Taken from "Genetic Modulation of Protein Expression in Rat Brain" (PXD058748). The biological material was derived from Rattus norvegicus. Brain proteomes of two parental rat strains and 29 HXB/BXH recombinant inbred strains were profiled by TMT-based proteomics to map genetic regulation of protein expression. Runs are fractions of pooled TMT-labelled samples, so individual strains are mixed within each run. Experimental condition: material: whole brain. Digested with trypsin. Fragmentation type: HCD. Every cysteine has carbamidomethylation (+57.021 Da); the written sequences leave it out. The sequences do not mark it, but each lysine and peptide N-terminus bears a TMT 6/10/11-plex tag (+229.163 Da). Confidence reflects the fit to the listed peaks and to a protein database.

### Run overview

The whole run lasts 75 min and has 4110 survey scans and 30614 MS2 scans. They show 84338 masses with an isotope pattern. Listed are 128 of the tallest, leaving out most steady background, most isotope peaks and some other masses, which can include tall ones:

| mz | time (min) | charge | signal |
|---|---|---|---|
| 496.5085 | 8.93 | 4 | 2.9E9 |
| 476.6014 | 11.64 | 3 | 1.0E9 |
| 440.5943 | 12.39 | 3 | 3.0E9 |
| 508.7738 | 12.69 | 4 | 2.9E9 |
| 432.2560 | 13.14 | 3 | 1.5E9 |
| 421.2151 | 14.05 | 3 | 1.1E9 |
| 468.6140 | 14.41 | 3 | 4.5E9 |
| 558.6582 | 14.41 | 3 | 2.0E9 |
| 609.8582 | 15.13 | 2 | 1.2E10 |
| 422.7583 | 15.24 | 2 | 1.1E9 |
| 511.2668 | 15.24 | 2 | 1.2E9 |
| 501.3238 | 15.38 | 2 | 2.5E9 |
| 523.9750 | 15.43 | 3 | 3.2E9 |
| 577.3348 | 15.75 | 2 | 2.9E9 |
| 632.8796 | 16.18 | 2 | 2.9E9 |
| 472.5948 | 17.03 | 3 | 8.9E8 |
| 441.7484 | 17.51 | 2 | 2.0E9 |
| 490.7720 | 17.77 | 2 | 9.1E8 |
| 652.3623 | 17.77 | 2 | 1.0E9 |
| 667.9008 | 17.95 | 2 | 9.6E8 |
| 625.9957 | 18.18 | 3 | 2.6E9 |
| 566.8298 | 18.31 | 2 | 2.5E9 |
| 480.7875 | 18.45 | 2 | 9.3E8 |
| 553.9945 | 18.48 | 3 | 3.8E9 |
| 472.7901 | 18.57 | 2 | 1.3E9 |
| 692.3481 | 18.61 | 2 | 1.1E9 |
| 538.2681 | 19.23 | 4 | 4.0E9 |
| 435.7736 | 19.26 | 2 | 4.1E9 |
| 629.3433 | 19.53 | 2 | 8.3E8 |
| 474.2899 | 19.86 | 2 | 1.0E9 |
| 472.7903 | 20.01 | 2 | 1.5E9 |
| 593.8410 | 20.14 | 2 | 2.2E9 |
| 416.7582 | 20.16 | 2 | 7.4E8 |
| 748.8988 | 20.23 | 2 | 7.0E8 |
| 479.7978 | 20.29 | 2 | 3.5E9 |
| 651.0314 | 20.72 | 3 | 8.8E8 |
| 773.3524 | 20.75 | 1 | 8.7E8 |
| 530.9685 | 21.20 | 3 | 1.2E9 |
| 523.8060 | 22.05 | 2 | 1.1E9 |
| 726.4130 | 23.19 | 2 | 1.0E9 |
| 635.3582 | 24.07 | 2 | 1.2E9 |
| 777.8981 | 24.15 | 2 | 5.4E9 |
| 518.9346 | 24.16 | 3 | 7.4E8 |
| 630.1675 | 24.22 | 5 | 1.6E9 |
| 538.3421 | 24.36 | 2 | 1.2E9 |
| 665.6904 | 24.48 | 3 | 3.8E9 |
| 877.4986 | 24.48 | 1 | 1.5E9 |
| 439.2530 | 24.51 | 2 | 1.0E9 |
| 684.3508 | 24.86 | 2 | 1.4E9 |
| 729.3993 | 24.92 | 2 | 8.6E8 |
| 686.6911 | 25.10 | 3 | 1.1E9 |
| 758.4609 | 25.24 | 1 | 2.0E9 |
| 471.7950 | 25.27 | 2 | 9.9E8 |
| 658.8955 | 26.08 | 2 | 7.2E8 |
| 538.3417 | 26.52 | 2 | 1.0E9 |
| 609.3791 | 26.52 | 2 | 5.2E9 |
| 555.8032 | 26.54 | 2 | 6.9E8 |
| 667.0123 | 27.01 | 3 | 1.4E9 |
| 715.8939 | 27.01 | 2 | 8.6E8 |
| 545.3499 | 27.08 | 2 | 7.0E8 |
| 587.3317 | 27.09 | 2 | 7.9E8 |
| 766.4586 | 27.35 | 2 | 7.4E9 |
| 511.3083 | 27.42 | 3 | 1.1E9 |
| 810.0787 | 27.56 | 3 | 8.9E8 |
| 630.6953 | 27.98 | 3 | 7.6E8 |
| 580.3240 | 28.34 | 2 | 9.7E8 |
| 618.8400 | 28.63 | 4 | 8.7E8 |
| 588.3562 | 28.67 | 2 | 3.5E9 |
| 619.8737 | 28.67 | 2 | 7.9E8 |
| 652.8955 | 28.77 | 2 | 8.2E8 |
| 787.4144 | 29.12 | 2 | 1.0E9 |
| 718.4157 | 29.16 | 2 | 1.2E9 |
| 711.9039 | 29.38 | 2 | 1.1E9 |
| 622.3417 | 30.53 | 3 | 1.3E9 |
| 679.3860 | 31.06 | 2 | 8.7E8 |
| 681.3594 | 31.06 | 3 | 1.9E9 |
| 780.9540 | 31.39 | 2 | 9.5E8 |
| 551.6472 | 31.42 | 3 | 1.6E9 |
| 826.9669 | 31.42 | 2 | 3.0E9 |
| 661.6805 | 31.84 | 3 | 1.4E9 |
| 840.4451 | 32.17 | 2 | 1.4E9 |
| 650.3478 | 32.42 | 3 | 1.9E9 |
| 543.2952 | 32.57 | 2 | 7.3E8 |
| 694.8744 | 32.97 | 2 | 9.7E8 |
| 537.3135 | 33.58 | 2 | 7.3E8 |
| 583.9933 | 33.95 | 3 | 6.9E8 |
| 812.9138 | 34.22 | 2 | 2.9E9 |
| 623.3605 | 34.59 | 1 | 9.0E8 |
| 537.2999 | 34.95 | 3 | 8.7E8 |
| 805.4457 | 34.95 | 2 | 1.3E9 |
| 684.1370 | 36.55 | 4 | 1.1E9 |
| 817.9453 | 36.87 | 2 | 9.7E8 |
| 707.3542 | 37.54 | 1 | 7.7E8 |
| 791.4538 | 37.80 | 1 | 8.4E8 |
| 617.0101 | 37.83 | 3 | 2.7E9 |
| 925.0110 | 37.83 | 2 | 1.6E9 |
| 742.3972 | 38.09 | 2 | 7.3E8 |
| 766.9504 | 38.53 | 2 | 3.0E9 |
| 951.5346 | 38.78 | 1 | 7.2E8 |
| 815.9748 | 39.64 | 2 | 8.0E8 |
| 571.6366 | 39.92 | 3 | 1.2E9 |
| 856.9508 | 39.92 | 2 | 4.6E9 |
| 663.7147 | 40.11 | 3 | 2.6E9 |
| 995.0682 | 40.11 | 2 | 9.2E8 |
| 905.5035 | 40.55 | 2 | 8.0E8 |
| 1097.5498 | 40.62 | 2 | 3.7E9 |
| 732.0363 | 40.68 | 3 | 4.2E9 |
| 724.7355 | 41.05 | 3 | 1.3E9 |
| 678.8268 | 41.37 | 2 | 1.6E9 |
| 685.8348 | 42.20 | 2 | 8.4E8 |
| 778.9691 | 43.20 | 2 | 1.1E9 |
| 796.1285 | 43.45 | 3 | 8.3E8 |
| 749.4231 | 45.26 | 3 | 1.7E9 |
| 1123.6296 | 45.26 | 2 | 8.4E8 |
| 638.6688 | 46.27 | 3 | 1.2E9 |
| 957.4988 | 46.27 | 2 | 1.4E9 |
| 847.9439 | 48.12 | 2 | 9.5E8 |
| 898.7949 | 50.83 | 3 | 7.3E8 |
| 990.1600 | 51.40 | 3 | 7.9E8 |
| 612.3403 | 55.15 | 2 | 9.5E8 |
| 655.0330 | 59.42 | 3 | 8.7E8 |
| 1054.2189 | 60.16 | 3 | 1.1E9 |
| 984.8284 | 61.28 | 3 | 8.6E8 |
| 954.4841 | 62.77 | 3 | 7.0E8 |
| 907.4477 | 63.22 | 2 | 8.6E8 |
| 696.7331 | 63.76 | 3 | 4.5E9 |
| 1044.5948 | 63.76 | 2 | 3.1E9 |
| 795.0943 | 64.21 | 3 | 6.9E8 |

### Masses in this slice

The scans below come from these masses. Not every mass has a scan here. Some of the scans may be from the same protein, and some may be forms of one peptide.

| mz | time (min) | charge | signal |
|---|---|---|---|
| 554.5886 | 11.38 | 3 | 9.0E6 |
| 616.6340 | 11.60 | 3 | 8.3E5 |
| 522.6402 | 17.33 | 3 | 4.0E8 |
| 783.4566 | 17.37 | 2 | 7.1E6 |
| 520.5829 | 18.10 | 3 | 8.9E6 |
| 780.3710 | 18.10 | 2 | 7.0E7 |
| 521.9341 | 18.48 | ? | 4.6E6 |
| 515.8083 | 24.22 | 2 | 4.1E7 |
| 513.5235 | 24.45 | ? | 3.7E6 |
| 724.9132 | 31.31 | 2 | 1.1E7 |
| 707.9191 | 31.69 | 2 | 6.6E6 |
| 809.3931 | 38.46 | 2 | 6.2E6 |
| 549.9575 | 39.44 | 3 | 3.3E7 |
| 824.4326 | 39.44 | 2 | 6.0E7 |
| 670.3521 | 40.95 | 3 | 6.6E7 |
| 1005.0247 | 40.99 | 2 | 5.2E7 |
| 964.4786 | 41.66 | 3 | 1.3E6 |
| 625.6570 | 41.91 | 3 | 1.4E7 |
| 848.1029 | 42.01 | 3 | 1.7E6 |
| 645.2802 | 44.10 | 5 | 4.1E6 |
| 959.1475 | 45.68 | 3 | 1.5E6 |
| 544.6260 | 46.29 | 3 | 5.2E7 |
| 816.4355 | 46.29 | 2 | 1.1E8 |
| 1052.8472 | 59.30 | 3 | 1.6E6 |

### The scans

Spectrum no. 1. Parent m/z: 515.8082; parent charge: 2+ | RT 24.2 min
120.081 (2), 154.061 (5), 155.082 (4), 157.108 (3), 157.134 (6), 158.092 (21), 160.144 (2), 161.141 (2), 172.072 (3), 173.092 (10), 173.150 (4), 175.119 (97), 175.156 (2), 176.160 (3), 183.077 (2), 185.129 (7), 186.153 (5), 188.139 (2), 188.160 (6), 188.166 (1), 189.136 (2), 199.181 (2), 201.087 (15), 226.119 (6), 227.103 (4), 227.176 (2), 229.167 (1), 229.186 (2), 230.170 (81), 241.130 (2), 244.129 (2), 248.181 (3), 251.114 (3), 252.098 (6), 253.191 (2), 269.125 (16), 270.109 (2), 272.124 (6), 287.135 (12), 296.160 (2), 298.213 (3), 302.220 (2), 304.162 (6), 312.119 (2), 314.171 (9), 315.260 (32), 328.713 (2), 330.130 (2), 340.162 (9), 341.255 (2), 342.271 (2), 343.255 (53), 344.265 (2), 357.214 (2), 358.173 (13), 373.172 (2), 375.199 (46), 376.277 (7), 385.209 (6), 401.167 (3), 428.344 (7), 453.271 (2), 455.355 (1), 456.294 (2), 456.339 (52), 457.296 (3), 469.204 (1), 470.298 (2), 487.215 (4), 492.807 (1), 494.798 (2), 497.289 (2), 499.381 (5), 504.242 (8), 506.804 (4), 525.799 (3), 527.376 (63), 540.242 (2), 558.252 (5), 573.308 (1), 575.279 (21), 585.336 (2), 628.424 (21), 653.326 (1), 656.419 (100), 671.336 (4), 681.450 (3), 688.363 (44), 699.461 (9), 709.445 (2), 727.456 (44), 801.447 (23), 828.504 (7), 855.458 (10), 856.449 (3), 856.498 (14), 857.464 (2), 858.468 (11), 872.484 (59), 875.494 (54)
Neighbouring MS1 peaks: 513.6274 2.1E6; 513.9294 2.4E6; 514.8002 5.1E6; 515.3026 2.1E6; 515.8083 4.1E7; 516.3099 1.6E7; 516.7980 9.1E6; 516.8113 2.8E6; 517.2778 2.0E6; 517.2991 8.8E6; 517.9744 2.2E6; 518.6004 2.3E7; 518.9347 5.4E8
Suggested sequence: LLAEAER 0.90; else ILAEAER 0.10
The I/L forms fit the peaks equally well.
From: Alpha-soluble NSF attachment protein (Napa, P54921)
Peaks accounted for under the best match: 175.119 y1; 304.162 y2; 375.199 y3; 504.242 y4; 575.279 y5; 688.363 y6; 343.255 b1; 456.339 b2; 527.376 b3; 656.419 b4; 727.456 b5; 856.498 b6; 157.108 y1-H2O; 158.092 y1-NH3; 287.135 y2-NH3; 358.173 y3-NH3; 487.215 y4-NH3; 558.252 y5-NH3; 671.336 y6-NH3; 709.445 b5-H2O; 315.260 a1; 428.344 a2; 499.381 a3; 628.424 a4; 699.461 a5; 828.504 a6; 506.804 prec-H2O²⁺; 157.134 internal LA-CO; 173.092 internal AE-CO; 183.077 internal AE-H2O; 185.129 internal LA; 201.087 internal AE; 272.124 internal AEA; 296.160 internal LAE-H2O; 312.119 internal EAE-H2O; 314.171 internal LAE; 330.130 internal EAE; 385.209 internal LAEA; 401.167 internal AEAE; 230.170 cleaved tag

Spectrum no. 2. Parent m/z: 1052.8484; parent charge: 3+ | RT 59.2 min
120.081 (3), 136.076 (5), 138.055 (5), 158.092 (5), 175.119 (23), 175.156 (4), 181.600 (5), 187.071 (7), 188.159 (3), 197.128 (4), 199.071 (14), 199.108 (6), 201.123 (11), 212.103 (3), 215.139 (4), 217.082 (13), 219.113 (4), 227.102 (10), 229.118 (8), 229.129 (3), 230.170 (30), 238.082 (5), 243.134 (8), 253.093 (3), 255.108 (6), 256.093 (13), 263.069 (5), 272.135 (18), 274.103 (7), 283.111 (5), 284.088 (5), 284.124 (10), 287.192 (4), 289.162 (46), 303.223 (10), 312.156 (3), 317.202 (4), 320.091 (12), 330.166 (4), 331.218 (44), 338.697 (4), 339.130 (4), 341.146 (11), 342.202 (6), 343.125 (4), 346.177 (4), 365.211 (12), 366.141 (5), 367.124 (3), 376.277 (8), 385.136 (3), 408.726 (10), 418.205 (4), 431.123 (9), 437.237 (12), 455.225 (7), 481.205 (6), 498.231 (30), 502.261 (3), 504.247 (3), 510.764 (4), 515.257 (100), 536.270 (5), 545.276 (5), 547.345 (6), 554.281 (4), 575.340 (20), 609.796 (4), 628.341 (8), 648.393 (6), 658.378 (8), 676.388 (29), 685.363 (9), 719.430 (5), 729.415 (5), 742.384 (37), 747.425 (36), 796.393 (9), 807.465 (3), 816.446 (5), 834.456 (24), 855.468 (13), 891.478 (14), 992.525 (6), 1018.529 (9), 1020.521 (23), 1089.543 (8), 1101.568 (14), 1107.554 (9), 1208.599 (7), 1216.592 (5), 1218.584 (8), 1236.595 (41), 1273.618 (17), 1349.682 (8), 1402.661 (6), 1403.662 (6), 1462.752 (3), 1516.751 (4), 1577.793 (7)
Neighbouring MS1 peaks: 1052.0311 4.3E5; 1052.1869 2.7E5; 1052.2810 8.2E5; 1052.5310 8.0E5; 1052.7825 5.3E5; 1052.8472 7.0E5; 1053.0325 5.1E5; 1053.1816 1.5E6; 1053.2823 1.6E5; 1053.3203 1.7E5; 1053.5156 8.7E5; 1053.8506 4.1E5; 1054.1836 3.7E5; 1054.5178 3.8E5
Suggested sequence: TPFTASGESEILDLEGDM[Oxidation]YLGGLPENR 0.99
From: Neurexin-3 (Nrxn3, A0A8I6GKL9)
Peaks accounted for: 175.119 y1; 289.162 y2; 418.205 y3; 515.257 y4; 628.341 y5; 685.363 y6; 742.384 y7; 855.468 y8; 1018.529 y9; 331.218 b1; 575.340 b3; 676.388 b4; 747.425 b5; 834.456 b6; 891.478 b7; 1020.521 b8; 1107.554 b9; 1236.595 b10; 1349.682 b11; 1462.752 b12; 1577.793 b13; 158.092 y1-NH3; 272.135 y2-NH3; 498.231 y4-NH3; 1101.568 y10-CH4SO; 1216.592 y11-CH4SO; 1273.618 y12-CH4SO; 1402.661 y13-CH4SO; 658.378 b4-H2O; 729.415 b5-H2O; 816.446 b6-H2O; 1089.543 b9-H2O; 1218.584 b10-H2O; 303.223 a1; 547.345 a3; 648.393 a4; 719.430 a5; 992.525 a8; 1208.599 a10; 187.071 internal GE; 199.071 internal ES-H2O; 199.108 internal PE-CO; 201.123 internal LD-CO; 215.139 internal EI-CO; 217.082 internal ES; 227.102 internal PE; 229.118 internal LD; 243.134 internal EI; 256.093 internal SGE-H2O; 263.069 internal DM[Oxidation]; 274.103 internal SGE; 312.156 internal SEI-H2O; 320.091 internal GDM[Oxidation]; 330.166 internal SEI; 341.146 internal PEN; 342.202 internal ILD; 346.177 internal PFT; 504.247 internal PFTAS; 120.081 imm(F); 136.076 imm(Y); 230.170 cleaved tag; 1403.662 y13-CH4SO M+1

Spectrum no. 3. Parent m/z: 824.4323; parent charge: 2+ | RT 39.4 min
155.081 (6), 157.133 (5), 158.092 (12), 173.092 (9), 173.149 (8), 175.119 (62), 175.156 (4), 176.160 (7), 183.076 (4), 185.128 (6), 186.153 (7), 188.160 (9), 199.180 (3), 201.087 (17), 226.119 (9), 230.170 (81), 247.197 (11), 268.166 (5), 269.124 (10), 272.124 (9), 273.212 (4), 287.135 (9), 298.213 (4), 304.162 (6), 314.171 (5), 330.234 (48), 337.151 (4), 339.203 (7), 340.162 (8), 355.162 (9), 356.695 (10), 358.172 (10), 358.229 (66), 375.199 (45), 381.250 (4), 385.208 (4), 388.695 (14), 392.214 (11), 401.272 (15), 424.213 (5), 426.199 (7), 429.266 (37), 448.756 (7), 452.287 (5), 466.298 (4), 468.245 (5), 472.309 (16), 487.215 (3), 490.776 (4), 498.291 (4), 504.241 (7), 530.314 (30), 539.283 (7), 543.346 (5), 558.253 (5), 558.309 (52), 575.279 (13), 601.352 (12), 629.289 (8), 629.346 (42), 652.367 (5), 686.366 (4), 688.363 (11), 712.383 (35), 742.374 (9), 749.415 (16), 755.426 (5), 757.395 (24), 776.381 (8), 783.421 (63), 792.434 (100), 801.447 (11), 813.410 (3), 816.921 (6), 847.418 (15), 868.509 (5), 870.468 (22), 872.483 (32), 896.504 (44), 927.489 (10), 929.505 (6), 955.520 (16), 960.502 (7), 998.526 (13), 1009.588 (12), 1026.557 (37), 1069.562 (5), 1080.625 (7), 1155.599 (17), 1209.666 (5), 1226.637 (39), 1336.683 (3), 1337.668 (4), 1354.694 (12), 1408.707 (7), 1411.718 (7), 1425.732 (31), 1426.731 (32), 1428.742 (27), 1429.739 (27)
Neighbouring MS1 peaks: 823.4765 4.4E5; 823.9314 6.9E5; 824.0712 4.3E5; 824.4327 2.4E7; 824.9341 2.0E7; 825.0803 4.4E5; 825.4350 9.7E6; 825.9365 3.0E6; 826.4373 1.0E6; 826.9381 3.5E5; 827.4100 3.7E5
Against scan 1, this peptide measures about 617.25 Da heavier. Recurring here: scan 1's y1, y2, y3, y4, y5 and y6. Moved by the same mass: scan 1's b1 to 960.502 (b7 here).
Suggested sequence: QAEAM[Oxidation]ALLAEAER 0.99
From: Alpha-soluble NSF attachment protein (Napa, P54921)
Peaks accounted for: 175.119 y1; 304.162 y2; 375.199 y3; 504.241 y4; 575.279 y5; 688.363 y6; 801.447 y7; 872.483 y8; 358.229 b1; 429.266 b2; 558.309 b3; 629.346 b4; 776.381 b5; 847.418 b6; 960.502 b7; 158.092 y1-NH3; 287.135 y2-NH3; 358.172 y3-NH3; 487.215 y4-NH3; 558.253 y5-NH3; 955.520 y9-CH4SO; 1026.557 y10-CH4SO; 1155.599 y11-CH4SO; 1226.637 y12-CH4SO; 712.383 b5-CH4SO; 783.421 b6-CH4SO; 896.504 b7-CH4SO; 1009.588 b8-CH4SO; 1080.625 b9-CH4SO; 1209.666 b10-CH4SO; 330.234 a1; 401.272 a2; 530.314 a3; 601.352 a4; 792.434 prec-CH4SO²⁺; 272.124 internal AEA; 298.213 internal ALL; 314.171 internal LAE; 385.208 internal LAEA; 230.170 cleaved tag

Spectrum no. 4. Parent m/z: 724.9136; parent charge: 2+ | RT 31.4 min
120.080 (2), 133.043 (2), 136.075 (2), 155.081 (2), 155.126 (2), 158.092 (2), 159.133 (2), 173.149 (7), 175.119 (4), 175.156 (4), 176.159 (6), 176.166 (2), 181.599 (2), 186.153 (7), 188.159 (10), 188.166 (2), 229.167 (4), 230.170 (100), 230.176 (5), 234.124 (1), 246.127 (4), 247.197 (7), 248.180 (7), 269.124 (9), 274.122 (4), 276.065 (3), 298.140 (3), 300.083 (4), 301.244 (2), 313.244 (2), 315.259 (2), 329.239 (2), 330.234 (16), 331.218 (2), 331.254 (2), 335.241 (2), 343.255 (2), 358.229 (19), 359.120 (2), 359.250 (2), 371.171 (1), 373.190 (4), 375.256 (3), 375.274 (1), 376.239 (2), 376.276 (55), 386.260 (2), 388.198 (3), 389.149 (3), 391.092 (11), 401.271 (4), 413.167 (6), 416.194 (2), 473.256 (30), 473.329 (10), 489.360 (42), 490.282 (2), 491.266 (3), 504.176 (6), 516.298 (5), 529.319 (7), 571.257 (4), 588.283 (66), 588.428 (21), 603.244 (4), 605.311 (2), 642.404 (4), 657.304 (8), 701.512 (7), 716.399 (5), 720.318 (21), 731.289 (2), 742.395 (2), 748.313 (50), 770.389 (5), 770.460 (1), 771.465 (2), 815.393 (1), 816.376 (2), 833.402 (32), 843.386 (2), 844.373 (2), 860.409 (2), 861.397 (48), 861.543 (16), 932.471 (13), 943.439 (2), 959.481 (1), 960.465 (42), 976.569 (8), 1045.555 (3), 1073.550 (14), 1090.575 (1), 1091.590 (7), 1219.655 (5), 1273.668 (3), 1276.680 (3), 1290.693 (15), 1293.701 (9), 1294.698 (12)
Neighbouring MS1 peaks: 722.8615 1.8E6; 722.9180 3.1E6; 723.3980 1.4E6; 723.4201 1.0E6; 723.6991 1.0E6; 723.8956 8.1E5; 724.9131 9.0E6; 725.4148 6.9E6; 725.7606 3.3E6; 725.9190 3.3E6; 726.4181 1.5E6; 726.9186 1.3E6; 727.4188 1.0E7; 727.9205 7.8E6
Suggested sequence: QDDCLVLK 0.99
From: Formin-like 1 (Fmnl1, A0A8I5ZYX6)
Peaks accounted for: 376.276 y1; 489.360 y2; 588.428 y3; 701.512 y4; 861.543 y5; 976.569 y6; 1091.590 y7; 358.229 b1; 473.256 b2; 588.283 b3; 748.313 b4; 861.397 b5; 960.465 b6; 1073.550 b7; 359.250 y1-NH3; 571.257 b3-NH3; 731.289 b4-NH3; 843.386 b5-H2O; 844.373 b5-NH3; 943.439 b6-NH3; 330.234 a1; 720.318 a4; 833.402 a5; 932.471 a6; 1045.555 a7; 716.399 prec-NH3²⁺; 246.127 internal CL-CO; 274.122 internal CL; 276.065 internal DC; 373.190 internal CLV; 389.149 internal DCL; 391.092 internal DDC; 504.176 internal DDCL; 133.043 imm(C(cam)); 230.170 cleaved tag

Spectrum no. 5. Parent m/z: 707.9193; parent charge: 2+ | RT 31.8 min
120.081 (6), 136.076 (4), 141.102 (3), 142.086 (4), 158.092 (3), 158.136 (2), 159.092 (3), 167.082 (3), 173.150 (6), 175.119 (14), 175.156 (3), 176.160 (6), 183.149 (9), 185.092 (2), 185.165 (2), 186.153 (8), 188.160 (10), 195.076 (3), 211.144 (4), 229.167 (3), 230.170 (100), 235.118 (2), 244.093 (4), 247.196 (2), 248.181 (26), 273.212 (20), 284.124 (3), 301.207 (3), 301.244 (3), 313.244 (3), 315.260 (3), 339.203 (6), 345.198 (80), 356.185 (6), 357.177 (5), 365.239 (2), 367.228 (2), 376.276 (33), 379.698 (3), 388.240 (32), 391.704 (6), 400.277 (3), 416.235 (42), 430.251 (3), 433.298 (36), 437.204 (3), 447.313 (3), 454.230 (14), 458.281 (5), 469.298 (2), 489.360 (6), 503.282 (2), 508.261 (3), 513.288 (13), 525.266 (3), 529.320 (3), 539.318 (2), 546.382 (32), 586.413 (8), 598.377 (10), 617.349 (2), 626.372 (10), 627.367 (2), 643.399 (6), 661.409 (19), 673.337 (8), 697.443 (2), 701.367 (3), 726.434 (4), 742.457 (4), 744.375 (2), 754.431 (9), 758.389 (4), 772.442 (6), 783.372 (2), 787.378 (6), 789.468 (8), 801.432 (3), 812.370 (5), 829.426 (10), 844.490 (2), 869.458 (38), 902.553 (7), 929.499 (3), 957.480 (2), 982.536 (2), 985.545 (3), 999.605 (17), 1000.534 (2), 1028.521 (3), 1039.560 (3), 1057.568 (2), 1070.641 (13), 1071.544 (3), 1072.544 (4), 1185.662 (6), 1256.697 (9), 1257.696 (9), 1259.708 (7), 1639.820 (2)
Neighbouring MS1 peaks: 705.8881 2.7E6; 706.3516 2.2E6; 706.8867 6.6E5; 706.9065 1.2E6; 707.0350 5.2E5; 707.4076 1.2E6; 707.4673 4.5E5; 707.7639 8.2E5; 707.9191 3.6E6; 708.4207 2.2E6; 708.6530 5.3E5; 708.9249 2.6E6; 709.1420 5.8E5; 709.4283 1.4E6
Suggested sequence: DAPLQDIGK 0.99
From: RNA-binding protein NOB1 (Nob1, Q6VEU1)
Peaks accounted for: 376.276 y1; 433.298 y2; 546.382 y3; 661.409 y4; 789.468 y5; 902.553 y6; 999.605 y7; 1070.641 y8; 345.198 b1; 416.235 b2; 513.288 b3; 626.372 b4; 754.431 b5; 869.458 b6; 982.536 b7; 1039.560 b8; 643.399 y4-H2O; 772.442 y5-NH3; 388.240 a2; 598.377 a4; 726.434 a5; 183.149 internal PL-CO; 211.144 internal PL; 244.093 internal QD; 339.203 internal PLQ; 357.177 internal LQD; 454.230 internal PLQD; 230.170 cleaved tag
Apparently also in the isolation window: AEAGDNLGALVR (2+, m/z 707.90): 175.119 y1; 430.251 b2; 673.337 b5; 742.457 y7; 787.378 b6; 957.480 b8; 985.545 y10; 1028.521 b9

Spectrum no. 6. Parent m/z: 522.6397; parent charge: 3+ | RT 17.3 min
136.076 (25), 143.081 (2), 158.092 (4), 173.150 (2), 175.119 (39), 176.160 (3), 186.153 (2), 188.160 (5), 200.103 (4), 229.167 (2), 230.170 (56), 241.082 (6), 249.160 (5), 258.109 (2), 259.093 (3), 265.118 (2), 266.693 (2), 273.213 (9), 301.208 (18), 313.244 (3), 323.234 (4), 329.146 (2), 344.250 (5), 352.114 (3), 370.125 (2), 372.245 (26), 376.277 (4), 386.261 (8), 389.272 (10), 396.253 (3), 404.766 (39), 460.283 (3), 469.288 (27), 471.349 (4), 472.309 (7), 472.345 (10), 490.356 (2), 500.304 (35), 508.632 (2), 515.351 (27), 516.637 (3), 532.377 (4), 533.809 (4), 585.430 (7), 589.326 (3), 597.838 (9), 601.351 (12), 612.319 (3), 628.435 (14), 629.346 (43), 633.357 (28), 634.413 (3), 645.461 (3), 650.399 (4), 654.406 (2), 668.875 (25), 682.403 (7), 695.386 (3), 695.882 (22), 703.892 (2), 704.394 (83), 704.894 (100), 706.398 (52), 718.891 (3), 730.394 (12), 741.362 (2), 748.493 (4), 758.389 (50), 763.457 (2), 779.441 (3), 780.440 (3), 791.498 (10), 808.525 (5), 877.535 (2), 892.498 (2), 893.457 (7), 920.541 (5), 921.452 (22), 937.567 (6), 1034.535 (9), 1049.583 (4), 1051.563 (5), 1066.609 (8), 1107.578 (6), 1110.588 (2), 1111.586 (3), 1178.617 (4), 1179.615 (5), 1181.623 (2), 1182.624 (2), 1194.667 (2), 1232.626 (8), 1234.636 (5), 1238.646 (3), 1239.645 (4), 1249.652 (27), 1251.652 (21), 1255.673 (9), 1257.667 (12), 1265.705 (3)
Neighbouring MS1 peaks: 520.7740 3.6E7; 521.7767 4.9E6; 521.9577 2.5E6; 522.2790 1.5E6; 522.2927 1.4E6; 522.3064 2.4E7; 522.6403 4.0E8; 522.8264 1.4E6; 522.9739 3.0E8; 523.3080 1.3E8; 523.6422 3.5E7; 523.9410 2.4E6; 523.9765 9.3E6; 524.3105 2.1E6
Suggested sequence: AAQEEYIKR 0.99
From: Fructose-bisphosphate aldolase A (Aldoa, P05065)
Peaks accounted for: 175.119 y1; 532.377 y2; 266.693 y2²⁺; 645.461 y3; 323.234 y3²⁺; 808.525 y4; 404.766 y4²⁺; 937.567 y5; 469.288 y5²⁺; 1066.609 y6; 533.809 y6²⁺; 1194.667 y7; 597.838 y7²⁺; 1265.705 y8; 633.357 y8²⁺; 301.208 b1; 372.245 b2; 500.304 b3; 629.346 b4; 758.389 b5; 921.452 b6; 1034.535 b7; 158.092 y1-NH3; 515.351 y2-NH3; 628.435 y3-NH3; 791.498 y4-NH3; 396.253 y4-NH3²⁺; 920.541 y5-NH3; 460.283 y5-H2O²⁺; 1049.583 y6-NH3; 589.326 y7-NH3²⁺; 612.319 b4-NH3; 741.362 b5-NH3; 273.213 a1; 344.250 a2; 472.309 a3; 601.351 a4; 730.394 a5; 893.457 a6; 516.637 prec-H2O³⁺; 200.103 internal AQ; 241.082 internal EE-H2O; 258.109 internal QE; 259.093 internal EE; 329.146 internal AQE; 471.349 internal IK; 634.413 internal YIK; 763.457 internal EYIK; 136.076 imm(Y); 230.170 cleaved tag

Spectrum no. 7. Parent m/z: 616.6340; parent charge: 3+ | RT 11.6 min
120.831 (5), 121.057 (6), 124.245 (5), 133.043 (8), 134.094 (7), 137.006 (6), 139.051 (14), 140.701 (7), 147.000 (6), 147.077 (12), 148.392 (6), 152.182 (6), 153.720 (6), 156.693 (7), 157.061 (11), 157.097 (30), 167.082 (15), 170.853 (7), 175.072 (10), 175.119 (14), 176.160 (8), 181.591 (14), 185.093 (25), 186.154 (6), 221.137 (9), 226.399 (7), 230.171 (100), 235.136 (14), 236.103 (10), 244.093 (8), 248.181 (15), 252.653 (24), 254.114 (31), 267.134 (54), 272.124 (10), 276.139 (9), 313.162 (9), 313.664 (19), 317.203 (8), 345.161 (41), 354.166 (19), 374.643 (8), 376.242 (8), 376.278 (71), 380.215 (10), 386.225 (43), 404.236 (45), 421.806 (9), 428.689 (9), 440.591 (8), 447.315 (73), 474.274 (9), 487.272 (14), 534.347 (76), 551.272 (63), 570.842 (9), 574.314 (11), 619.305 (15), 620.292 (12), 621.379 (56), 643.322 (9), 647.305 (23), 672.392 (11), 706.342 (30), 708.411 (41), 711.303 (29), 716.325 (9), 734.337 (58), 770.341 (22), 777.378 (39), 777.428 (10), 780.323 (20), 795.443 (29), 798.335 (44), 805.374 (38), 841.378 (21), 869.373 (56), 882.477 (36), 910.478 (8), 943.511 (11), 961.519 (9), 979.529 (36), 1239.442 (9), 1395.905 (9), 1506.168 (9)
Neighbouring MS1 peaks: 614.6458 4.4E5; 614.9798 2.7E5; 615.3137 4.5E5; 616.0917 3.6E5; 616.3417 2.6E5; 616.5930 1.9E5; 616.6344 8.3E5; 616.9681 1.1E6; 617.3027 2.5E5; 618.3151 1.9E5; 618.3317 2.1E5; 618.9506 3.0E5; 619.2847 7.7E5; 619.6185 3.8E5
Suggested sequence: SSM[Oxidation]CSAPSSSSSAK 0.99
From: MTSS I-BAR domain containing 2 (Mtss2, D4A3S6)
Peaks accounted for: 376.278 y1; 447.315 y2; 534.347 y3; 621.379 y4; 708.411 y5; 795.443 y6; 882.477 y7; 979.529 y8; 317.203 b1; 404.236 b2; 551.272 b3; 711.303 b4; 798.335 b5; 869.373 b6; 777.428 y6-H2O; 961.519 y8-H2O; 386.225 b2-H2O; 487.272 b3-CH4SO; 647.305 b4-CH4SO; 734.337 b5-CH4SO; 780.323 b5-H2O; 805.374 b6-CH4SO; 376.242 a2; 770.341 a5; 841.378 a6; 147.077 internal SS-CO; 157.061 internal SS-H2O; 157.097 internal PS-CO; 167.082 internal PS-H2O; 175.072 internal SS; 185.093 internal PS; 254.114 internal PSS-H2O; 272.124 internal PSS; 133.043 imm(C(cam)); 230.171 cleaved tag

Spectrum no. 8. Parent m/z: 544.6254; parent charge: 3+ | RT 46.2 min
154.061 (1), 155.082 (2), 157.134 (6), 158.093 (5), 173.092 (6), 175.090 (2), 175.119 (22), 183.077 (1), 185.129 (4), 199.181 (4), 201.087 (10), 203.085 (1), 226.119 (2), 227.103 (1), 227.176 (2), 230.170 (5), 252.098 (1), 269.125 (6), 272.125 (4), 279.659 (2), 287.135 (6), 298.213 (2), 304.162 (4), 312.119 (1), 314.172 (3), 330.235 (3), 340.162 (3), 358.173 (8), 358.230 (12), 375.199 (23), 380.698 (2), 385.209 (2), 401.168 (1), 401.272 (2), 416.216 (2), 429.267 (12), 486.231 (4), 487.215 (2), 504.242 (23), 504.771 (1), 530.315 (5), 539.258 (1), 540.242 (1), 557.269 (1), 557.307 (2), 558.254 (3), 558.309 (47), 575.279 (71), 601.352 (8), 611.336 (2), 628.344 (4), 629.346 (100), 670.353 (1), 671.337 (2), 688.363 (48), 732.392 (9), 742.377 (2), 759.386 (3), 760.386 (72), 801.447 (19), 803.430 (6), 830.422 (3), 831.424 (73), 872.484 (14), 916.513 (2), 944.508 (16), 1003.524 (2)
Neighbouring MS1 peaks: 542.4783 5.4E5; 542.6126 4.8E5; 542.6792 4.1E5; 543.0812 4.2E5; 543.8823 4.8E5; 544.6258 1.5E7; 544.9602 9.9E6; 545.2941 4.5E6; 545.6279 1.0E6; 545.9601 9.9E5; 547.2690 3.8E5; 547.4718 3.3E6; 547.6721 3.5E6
Compared with scan 3, this peptide measures about 16.00 Da lighter. The peaks in common include that scan's y1, y2, y3, y4, y5, y6, y7 and y8. Moved by the same mass: that scan's b5 to 760.386, b6 to 831.424, b7 to 944.508.
Suggested sequence: QAEAMALLAEAER 0.99
From: Alpha-soluble NSF attachment protein (Napa, P54921)
Peaks accounted for: 175.119 y1; 304.162 y2; 375.199 y3; 504.242 y4; 575.279 y5; 688.363 y6; 801.447 y7; 872.484 y8; 1003.524 y9; 358.230 b1; 429.267 b2; 558.309 b3; 629.346 b4; 760.386 b5; 831.424 b6; 944.508 b7; 158.093 y1-NH3; 287.135 y2-NH3; 358.173 y3-NH3; 486.231 y4-H2O; 487.215 y4-NH3; 557.269 y5-H2O; 558.254 y5-NH3; 670.353 y6-H2O; 671.337 y6-NH3; 611.336 b4-H2O; 742.377 b5-H2O; 330.235 a1; 401.272 a2; 530.315 a3; 601.352 a4; 732.392 a5; 803.430 a6; 916.513 a7; 157.134 internal AL-CO; 173.092 internal AE-CO; 175.090 internal AM-CO; 183.077 internal AE-H2O; 185.129 internal AL; 199.181 internal LL-CO; 201.087 internal AE; 203.085 internal AM; 227.176 internal LL; 272.125 internal AEA; 298.213 internal ALL; 314.172 internal LAE; 385.209 internal LAEA; 401.168 internal AEAE; 230.170 cleaved tag

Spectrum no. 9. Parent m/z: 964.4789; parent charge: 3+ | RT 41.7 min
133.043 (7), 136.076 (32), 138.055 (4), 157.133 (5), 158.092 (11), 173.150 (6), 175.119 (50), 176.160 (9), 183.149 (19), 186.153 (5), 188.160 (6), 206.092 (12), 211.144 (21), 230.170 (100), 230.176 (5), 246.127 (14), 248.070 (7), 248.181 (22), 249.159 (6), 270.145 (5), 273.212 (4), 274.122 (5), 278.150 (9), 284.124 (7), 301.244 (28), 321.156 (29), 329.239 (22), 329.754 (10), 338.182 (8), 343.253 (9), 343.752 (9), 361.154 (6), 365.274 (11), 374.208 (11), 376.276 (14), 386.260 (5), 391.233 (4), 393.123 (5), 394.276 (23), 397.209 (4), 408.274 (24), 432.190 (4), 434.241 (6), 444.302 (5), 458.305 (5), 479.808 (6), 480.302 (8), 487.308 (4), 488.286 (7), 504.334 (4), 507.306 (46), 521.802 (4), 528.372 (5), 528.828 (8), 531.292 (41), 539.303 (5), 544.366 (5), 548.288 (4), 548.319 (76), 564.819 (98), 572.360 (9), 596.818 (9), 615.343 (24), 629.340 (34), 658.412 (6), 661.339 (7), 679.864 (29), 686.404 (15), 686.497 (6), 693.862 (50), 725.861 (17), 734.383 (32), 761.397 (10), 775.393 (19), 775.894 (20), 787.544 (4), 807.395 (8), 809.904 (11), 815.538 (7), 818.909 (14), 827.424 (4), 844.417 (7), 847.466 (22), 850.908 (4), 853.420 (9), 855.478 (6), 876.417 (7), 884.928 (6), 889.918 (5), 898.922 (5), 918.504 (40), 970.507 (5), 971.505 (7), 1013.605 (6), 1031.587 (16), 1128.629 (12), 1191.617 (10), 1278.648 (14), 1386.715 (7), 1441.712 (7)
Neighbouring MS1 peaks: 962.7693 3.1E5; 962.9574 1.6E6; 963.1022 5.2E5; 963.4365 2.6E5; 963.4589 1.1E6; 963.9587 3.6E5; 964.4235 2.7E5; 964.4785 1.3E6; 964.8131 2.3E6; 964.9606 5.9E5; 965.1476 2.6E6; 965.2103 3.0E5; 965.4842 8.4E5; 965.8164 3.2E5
Suggested sequence: VKEM[Oxidation]DDEEYSCIALGEPLYR 0.99
From: PRKCA-binding protein (Pick1, Q9EP80)
Peaks accounted for: 175.119 y1; 338.182 y2; 548.319 y4; 734.383 y6; 847.466 y7; 918.504 y8; 1031.587 y9; 1191.617 y10; 1278.648 y11; 1441.712 y12; 329.239 b1; 686.497 b2; 343.752 b2²⁺; 815.538 b3; 408.274 b3²⁺; 539.303 b5²⁺; 596.818 b6²⁺; 661.339 b7²⁺; 725.861 b8²⁺; 807.395 b9²⁺; 850.908 b10²⁺; 158.092 y1-NH3; 321.156 y2-NH3; 434.241 y3-NH3; 531.292 y4-NH3; 1013.605 b5-CH4SO; 1128.629 b6-CH4SO; 1386.715 b8-CH4SO; 301.244 a1; 787.544 a3; 284.124 internal GEP; 361.154 internal SCI; 374.208 internal PLY; 397.209 internal LGEP; 432.190 internal SCIA; 133.043 imm(C(cam)); 136.076 imm(Y); 230.170 cleaved tag

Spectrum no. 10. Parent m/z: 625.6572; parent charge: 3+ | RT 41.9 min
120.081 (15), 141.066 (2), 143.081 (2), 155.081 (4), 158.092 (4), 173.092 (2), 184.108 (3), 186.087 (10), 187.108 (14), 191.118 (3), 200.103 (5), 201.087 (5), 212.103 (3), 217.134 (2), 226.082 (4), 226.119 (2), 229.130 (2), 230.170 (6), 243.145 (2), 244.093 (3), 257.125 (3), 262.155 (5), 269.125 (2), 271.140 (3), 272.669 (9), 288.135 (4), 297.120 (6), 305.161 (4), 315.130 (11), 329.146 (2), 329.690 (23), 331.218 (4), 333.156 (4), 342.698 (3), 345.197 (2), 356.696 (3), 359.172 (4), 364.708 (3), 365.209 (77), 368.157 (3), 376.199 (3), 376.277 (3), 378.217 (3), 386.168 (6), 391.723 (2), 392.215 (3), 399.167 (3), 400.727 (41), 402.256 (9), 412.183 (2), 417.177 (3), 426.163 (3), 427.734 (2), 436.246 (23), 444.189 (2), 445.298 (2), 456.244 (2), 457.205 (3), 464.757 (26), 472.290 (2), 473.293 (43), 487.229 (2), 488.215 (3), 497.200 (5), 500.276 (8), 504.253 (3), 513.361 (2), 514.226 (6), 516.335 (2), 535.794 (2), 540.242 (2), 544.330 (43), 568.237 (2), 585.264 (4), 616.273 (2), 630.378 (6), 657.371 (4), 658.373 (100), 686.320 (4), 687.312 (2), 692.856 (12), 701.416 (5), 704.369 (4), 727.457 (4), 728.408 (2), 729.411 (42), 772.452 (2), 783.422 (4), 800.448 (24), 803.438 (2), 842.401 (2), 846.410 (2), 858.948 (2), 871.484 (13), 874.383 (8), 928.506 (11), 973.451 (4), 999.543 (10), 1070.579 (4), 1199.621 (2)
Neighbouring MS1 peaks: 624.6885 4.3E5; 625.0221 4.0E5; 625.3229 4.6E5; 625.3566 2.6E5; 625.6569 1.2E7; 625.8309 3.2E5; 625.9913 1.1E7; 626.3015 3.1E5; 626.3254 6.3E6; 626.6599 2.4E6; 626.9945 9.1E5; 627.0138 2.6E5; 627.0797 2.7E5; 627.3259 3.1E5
Suggested sequence: DPEDMGVVVSLGTGNR 0.90
From: Double-stranded RNA-specific adenosine deaminase (Adar, P55266)
Peaks accounted for: 504.253 y5; 704.369 y7; 803.438 y8; 345.197 b1; 686.320 b4; 874.383 b6; 973.451 b7; 158.092 y1-NH3; 487.229 y5-NH3; 230.170 cleaved tag

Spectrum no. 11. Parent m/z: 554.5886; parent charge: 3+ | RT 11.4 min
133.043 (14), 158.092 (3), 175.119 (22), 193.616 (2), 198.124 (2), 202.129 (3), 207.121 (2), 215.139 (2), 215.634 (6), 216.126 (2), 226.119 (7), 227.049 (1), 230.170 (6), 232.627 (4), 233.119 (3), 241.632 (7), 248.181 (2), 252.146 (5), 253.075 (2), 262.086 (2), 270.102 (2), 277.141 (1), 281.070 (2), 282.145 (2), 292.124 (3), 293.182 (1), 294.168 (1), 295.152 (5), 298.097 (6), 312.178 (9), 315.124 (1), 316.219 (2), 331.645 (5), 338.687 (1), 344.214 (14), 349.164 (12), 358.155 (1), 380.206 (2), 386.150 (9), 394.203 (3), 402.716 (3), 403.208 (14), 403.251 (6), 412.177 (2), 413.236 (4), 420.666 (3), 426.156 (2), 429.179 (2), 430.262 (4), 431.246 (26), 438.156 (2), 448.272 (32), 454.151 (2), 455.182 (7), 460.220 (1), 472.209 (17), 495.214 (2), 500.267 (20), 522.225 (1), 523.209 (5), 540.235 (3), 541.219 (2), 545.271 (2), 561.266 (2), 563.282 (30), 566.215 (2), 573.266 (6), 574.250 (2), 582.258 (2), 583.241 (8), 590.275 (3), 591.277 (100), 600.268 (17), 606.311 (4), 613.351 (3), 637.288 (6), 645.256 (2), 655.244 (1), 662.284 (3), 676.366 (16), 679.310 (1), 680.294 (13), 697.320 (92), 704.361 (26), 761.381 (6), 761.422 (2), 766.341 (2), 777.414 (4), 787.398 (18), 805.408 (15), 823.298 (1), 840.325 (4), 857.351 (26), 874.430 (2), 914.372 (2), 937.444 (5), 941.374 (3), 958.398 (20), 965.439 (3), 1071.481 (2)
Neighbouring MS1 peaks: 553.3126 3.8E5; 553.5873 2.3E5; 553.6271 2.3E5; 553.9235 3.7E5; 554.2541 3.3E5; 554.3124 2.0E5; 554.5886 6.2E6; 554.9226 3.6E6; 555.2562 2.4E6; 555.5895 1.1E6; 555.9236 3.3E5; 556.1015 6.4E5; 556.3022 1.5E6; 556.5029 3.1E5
Suggested sequence: NSCITCPQCHR 0.99
From: E3 ubiquitin-protein ligase TRIM9 (Trim9, Q91ZY8)
Peaks accounted for: 175.119 y1; 312.178 y2; 472.209 y3; 600.268 y4; 697.320 y5; 349.164 y5²⁺; 857.351 y6; 429.179 y6²⁺; 958.398 y7; 1071.481 y8; 344.214 b1; 431.246 b2; 591.277 b3; 704.361 b4; 805.408 b5; 965.439 b6; 158.092 y1-NH3; 294.168 y2-H2O; 295.152 y2-NH3; 455.182 y3-NH3; 582.258 y4-H2O; 583.241 y4-NH3; 292.124 y4-NH3²⁺; 680.294 y5-NH3; 840.325 y6-NH3; 420.666 y6-NH3²⁺; 941.374 y7-NH3; 413.236 b2-H2O; 573.266 b3-H2O; 574.250 b3-NH3; 787.398 b5-H2O; 316.219 a1; 403.251 a2; 563.282 a3; 676.366 a4; 777.414 a5; 937.444 a6; 198.124 internal PQ-CO; 215.139 internal IT; 226.119 internal PQ; 262.086 internal TC; 270.102 internal CH-CO; 298.097 internal CH; 386.150 internal CPQ; 426.156 internal QCH; 523.209 internal PQCH; 133.043 imm(C(cam)); 230.170 cleaved tag

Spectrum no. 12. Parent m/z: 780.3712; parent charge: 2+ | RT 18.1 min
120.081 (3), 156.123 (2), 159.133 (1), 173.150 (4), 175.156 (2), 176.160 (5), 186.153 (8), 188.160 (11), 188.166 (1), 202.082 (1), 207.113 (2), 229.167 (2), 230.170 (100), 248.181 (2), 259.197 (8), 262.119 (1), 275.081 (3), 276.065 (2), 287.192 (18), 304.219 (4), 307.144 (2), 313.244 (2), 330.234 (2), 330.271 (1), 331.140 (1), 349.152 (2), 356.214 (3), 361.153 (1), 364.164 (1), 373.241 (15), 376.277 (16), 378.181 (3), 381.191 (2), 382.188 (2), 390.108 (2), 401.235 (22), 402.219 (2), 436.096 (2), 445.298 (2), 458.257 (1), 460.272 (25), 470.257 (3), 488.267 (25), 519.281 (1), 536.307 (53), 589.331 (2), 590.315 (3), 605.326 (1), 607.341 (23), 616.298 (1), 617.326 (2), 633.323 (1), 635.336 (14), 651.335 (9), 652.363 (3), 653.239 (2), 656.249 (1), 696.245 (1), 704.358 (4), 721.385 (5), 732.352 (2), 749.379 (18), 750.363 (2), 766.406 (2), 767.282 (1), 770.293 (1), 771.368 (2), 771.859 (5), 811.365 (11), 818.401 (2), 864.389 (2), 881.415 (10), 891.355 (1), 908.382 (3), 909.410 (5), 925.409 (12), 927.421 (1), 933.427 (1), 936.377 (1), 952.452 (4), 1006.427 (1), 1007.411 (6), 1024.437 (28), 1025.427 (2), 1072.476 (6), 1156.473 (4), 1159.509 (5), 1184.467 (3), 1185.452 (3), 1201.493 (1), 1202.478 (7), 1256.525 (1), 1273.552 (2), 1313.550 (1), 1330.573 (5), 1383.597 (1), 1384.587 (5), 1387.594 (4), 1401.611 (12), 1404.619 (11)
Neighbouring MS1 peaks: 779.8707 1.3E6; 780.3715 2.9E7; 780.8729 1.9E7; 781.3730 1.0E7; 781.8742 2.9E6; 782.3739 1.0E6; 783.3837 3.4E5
Suggested sequence: GNSFNCDCK 0.99
From: Leucine-rich glioma-inactivated protein 1 (Lgi1, Q8K4Y5)
Peaks accounted for: 376.277 y1; 536.307 y2; 651.335 y3; 811.365 y4; 925.409 y5; 1072.476 y6; 1159.509 y7; 1273.552 y8; 287.192 b1; 401.235 b2; 488.267 b3; 635.336 b4; 749.379 b5; 909.410 b6; 1024.437 b7; 1184.467 b8; 519.281 y2-NH3; 633.323 y3-H2O; 908.382 y5-NH3; 1256.525 y8-NH3; 470.257 b3-H2O; 617.326 b4-H2O; 732.352 b5-NH3; 1006.427 b7-H2O; 1007.411 b7-NH3; 259.197 a1; 373.241 a2; 460.272 a3; 607.341 a4; 721.385 a5; 881.415 a6; 1156.473 a8; 771.368 prec-H2O²⁺; 771.859 prec-NH3²⁺; 202.082 internal NS; 262.119 internal FN; 275.081 internal NC; 276.065 internal CD; 331.140 internal NSF-H2O; 349.152 internal NSF; 390.108 internal NCD; 436.096 internal CDC; 120.081 imm(F); 230.170 cleaved tag

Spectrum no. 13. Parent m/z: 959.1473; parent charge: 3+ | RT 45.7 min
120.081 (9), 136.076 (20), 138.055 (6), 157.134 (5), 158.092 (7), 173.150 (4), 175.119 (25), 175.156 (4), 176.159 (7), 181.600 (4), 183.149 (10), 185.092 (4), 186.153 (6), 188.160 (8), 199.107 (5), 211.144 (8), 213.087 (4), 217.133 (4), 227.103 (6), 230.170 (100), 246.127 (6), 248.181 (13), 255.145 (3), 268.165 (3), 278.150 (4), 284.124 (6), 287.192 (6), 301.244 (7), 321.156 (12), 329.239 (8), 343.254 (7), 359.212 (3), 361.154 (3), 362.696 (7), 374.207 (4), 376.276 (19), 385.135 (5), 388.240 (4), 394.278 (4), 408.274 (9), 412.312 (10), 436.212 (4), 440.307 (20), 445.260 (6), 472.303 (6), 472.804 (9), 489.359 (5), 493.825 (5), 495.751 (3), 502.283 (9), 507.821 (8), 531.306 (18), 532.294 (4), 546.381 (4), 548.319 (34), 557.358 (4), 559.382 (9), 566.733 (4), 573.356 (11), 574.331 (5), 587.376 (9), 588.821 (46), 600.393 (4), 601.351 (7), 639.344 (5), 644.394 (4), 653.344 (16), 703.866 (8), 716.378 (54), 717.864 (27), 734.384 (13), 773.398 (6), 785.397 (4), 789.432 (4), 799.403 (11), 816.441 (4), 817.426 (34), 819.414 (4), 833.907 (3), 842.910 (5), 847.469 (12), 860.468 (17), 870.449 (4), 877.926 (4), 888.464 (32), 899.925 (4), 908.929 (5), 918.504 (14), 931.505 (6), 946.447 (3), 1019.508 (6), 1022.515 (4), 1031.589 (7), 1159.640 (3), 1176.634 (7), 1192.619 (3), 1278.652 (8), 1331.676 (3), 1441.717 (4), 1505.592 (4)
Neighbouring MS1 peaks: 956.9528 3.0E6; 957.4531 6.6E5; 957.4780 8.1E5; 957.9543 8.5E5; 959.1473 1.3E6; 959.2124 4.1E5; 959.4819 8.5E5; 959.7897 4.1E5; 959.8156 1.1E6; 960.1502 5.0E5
Against scan 9, this peptide measures about 15.99 Da lighter. Shared peaks include that scan's y1, y4, y6, y7, y8, y9, y11 and y12. Shifted by that mass, divided by the ion's charge: that scan's b5²⁺ to 531.306, b6²⁺ to 588.821, b7²⁺ to 653.344, b8²⁺ to 717.864, b9²⁺ to 799.403.
Suggested sequence: VKEMDDEEYSCIALGEPLYR 0.99
From: PRKCA-binding protein (Pick1, Q9EP80)
Peaks accounted for: 175.119 y1; 548.319 y4; 734.384 y6; 847.469 y7; 918.504 y8; 1031.589 y9; 1278.652 y11; 1441.717 y12; 329.239 b1; 408.274 b3²⁺; 531.306 b5²⁺; 1176.634 b6; 588.821 b6²⁺; 653.344 b7²⁺; 717.864 b8²⁺; 799.403 b9²⁺; 842.910 b10²⁺; 158.092 y1-NH3; 321.156 y2-NH3; 716.378 y6-H2O; 833.907 b10-H2O²⁺; 301.244 a1; 284.124 internal GEP; 361.154 internal SCI; 374.207 internal PLY; 136.076 imm(Y); 230.170 cleaved tag

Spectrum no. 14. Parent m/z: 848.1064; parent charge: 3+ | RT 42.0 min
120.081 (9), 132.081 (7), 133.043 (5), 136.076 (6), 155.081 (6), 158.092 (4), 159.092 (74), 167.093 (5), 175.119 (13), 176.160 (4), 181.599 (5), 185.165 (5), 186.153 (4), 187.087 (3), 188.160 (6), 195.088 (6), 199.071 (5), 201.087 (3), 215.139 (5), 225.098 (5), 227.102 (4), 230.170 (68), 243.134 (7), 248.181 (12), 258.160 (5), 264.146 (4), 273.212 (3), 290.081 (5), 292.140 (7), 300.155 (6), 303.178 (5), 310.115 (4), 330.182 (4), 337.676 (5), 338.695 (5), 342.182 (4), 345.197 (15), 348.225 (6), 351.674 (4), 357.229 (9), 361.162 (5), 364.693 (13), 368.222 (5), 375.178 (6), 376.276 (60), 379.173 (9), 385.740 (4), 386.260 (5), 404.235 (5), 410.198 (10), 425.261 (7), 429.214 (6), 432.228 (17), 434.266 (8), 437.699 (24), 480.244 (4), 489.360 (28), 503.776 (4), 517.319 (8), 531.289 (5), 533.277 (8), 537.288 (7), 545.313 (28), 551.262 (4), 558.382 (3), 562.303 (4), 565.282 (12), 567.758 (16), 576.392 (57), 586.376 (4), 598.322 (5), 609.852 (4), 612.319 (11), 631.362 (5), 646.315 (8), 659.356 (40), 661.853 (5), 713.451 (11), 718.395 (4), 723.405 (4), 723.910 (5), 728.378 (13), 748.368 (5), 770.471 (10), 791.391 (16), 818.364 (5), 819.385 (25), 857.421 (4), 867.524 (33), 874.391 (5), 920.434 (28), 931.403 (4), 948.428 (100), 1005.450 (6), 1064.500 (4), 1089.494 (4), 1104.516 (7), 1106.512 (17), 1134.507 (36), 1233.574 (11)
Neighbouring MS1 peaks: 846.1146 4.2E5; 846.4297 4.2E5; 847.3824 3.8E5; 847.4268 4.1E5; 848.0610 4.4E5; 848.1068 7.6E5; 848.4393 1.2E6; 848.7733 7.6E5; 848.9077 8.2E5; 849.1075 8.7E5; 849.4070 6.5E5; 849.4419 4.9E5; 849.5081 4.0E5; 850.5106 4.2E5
Suggested sequence: DSLNCEWVIEAEPGHSIK 0.99
From: CUB and sushi domain-containing protein 3 (Csmd3, A0A8I6A4X5)
Peaks accounted for: 376.276 y1; 489.360 y2; 576.392 y3; 713.451 y4; 357.229 y4²⁺; 770.471 y5; 385.740 y5²⁺; 867.524 y6; 434.266 y6²⁺; 345.197 b1; 432.228 b2; 545.313 b3; 659.356 b4; 819.385 b5; 948.428 b6; 1134.507 b7; 1233.574 b8; 558.382 y3-H2O; 348.225 y4-H2O²⁺; 425.261 y6-H2O²⁺; 931.403 b6-NH3; 404.235 a2; 517.319 a3; 631.362 a4; 791.391 a5; 920.434 a6; 1106.512 a7; 155.081 internal PG; 167.093 internal GH-CO; 195.088 internal GH; 201.087 internal EA; 215.139 internal IE-CO; 225.098 internal HS; 227.102 internal EP; 243.134 internal IE; 290.081 internal CE; 292.140 internal PGH; 379.173 internal PGHS; 133.043 imm(C(cam)); 159.092 imm(W); 230.170 cleaved tag

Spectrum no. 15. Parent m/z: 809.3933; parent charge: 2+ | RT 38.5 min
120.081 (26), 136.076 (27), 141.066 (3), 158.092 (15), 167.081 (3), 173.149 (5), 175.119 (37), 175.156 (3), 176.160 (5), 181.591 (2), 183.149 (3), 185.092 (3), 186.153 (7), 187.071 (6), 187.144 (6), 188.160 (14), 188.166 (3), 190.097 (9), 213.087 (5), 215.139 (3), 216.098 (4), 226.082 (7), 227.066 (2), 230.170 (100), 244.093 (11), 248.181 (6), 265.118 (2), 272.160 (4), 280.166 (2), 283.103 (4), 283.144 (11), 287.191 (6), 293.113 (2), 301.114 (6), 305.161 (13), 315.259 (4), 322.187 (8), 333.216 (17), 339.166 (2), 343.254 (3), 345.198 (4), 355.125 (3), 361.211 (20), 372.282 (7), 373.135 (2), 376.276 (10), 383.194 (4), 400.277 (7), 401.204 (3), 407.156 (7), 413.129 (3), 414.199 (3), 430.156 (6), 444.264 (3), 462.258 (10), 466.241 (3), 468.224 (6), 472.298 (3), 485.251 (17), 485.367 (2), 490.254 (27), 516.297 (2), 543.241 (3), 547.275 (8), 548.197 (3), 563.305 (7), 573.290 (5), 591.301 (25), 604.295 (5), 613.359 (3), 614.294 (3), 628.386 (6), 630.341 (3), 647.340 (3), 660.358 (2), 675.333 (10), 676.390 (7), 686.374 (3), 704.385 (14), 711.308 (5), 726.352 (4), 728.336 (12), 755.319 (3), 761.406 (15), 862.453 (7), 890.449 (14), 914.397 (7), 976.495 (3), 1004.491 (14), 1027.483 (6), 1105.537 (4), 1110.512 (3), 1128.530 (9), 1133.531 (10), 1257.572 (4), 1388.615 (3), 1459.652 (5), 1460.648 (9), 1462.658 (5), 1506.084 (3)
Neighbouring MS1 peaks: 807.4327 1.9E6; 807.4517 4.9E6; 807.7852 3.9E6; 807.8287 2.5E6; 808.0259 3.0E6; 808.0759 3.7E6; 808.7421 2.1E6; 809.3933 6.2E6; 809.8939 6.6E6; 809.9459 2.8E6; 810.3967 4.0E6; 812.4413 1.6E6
Suggested sequence: METLGENEYFR 0.99
From: E3 ubiquitin-protein ligase CBL (Cbl, A0A8I6G3R2)
Peaks accounted for: 175.119 y1; 322.187 y2; 485.251 y3; 614.294 y4; 728.336 y5; 914.397 y7; 1027.483 y8; 1128.530 y9; 1257.572 y10; 361.211 b1; 490.254 b2; 591.301 b3; 704.385 b4; 761.406 b5; 890.449 b6; 1004.491 b7; 1133.531 b8; 158.092 y1-NH3; 305.161 y2-NH3; 468.224 y3-NH3; 711.308 y5-NH3; 1110.512 y9-H2O; 573.290 b3-H2O; 686.374 b4-H2O; 333.216 a1; 462.258 a2; 563.305 a3; 676.390 a4; 862.453 a6; 976.495 a7; 1105.537 a8; 187.071 internal GE; 187.144 internal TL-CO; 215.139 internal TL; 216.098 internal EN-CO; 226.082 internal EN-H2O; 244.093 internal EN; 265.118 internal EY-CO; 272.160 internal TLG; 283.103 internal GEN-H2O; 293.113 internal EY; 301.114 internal GEN; 355.125 internal ENE-H2O; 373.135 internal ENE; 401.204 internal ETLG; 407.156 internal NEY; 414.199 internal LGEN; 430.156 internal GENE; 120.081 imm(F); 136.076 imm(Y); 230.170 cleaved tag

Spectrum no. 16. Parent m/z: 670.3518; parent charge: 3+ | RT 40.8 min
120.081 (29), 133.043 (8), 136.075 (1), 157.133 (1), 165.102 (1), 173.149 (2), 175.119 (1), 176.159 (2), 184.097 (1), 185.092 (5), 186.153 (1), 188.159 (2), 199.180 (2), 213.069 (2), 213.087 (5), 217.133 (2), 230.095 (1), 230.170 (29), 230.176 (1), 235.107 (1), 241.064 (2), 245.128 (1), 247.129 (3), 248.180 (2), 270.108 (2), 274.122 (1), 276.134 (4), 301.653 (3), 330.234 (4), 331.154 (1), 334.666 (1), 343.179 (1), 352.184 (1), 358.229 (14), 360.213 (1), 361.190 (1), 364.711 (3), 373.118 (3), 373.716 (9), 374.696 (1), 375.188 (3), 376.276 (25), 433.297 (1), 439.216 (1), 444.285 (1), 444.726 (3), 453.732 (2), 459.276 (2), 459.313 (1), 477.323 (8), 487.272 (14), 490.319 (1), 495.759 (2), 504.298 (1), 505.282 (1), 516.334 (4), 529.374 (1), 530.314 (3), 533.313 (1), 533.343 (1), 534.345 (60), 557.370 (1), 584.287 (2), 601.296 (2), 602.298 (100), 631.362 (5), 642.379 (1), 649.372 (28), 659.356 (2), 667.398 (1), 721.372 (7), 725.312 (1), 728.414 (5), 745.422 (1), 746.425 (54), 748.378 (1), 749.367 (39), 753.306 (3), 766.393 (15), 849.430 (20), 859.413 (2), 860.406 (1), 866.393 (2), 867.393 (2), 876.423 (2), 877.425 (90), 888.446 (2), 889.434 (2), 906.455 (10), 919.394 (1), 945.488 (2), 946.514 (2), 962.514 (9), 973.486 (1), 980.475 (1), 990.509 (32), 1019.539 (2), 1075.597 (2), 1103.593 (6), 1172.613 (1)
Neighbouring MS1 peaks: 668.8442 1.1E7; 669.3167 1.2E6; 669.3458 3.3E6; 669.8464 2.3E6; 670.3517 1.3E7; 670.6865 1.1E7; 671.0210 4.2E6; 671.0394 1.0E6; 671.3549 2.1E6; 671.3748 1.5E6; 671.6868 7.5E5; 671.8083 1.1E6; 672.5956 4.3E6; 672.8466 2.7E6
Suggested sequence: QEDFQLLCPDGTK 0.99
From: Serotransferrin (Tf, P12346)
Peaks accounted for: 376.276 y1; 477.323 y2; 534.345 y3; 649.372 y4; 746.425 y5; 373.716 y5²⁺; 906.455 y6; 453.732 y6²⁺; 1019.539 y7; 358.229 b1; 487.272 b2; 602.298 b3; 749.367 b4; 877.425 b5; 990.509 b6; 1103.593 b7; 459.313 y2-H2O; 516.334 y3-H2O; 631.362 y4-H2O; 728.414 y5-H2O; 364.711 y5-H2O²⁺; 888.446 y6-H2O; 889.434 y6-NH3; 444.726 y6-H2O²⁺; 584.287 b3-H2O; 859.413 b5-H2O; 860.406 b5-NH3; 973.486 b6-NH3; 330.234 a1; 459.276 a2; 721.372 a4; 849.430 a5; 962.514 a6; 1075.597 a7; 185.092 internal PD-CO; 213.087 internal PD; 270.108 internal PDG; 274.122 internal LC; 276.134 internal FQ; 373.118 internal CPD; 120.081 imm(F); 133.043 imm(C(cam)); 230.170 cleaved tag

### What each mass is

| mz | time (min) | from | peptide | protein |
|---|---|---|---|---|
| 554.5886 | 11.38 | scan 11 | NSCITCPQCHR | Trim9 |
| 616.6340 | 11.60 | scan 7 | SSM[Oxidation]CSAPSSSSSAK | Mtss2 |
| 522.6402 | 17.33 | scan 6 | AAQEEYIKR | Aldoa |
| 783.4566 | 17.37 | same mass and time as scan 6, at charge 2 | AAQEEYIKR | Aldoa |
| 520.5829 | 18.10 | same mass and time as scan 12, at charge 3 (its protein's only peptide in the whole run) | GNSFNCDCK | Lgi1 (rests on one peptide) |
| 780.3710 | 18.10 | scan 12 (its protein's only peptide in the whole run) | GNSFNCDCK | Lgi1 (rests on one peptide) |
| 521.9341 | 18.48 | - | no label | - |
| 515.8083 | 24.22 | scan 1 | LLAEAER | Napa |
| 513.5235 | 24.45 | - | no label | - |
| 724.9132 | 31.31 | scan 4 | QDDCLVLK | Fmnl1 |
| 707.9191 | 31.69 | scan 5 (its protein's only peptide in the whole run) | DAPLQDIGK | Nob1 (rests on one peptide) |
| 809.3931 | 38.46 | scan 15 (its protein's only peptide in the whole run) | METLGENEYFR | Cbl (rests on one peptide) |
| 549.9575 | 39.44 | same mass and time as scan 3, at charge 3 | QAEAM[Oxidation]ALLAEAER | Napa |
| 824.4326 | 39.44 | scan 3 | QAEAM[Oxidation]ALLAEAER | Napa |
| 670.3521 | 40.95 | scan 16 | QEDFQLLCPDGTK | Tf |
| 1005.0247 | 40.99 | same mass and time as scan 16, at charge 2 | QEDFQLLCPDGTK | Tf |
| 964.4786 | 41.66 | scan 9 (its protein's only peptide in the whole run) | VKEM[Oxidation]DDEEYSCIALGEPLYR | Pick1 (rests on one peptide) |
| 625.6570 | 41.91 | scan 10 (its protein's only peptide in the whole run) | DPEDMGVVVSLGTGNR | Adar (rests on one peptide) |
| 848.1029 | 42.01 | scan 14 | DSLNCEWVIEAEPGHSIK | Csmd3 |
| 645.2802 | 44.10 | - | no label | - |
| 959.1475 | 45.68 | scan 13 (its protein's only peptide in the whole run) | VKEMDDEEYSCIALGEPLYR | Pick1 (rests on one peptide) |
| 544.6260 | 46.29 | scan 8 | QAEAMALLAEAER | Napa |
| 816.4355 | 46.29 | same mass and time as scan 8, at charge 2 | QAEAMALLAEAER | Napa |
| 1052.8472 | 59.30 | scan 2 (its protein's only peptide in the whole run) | TPFTASGESEILDLEGDM[Oxidation]YLGGLPENR | Nrxn3 (rests on one peptide) |

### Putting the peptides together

- Scans 1, 3 and 8: 2 peptides of Alpha-soluble NSF attachment protein (Napa, P54921). These scans cover residues 7-19 of its 295 residues.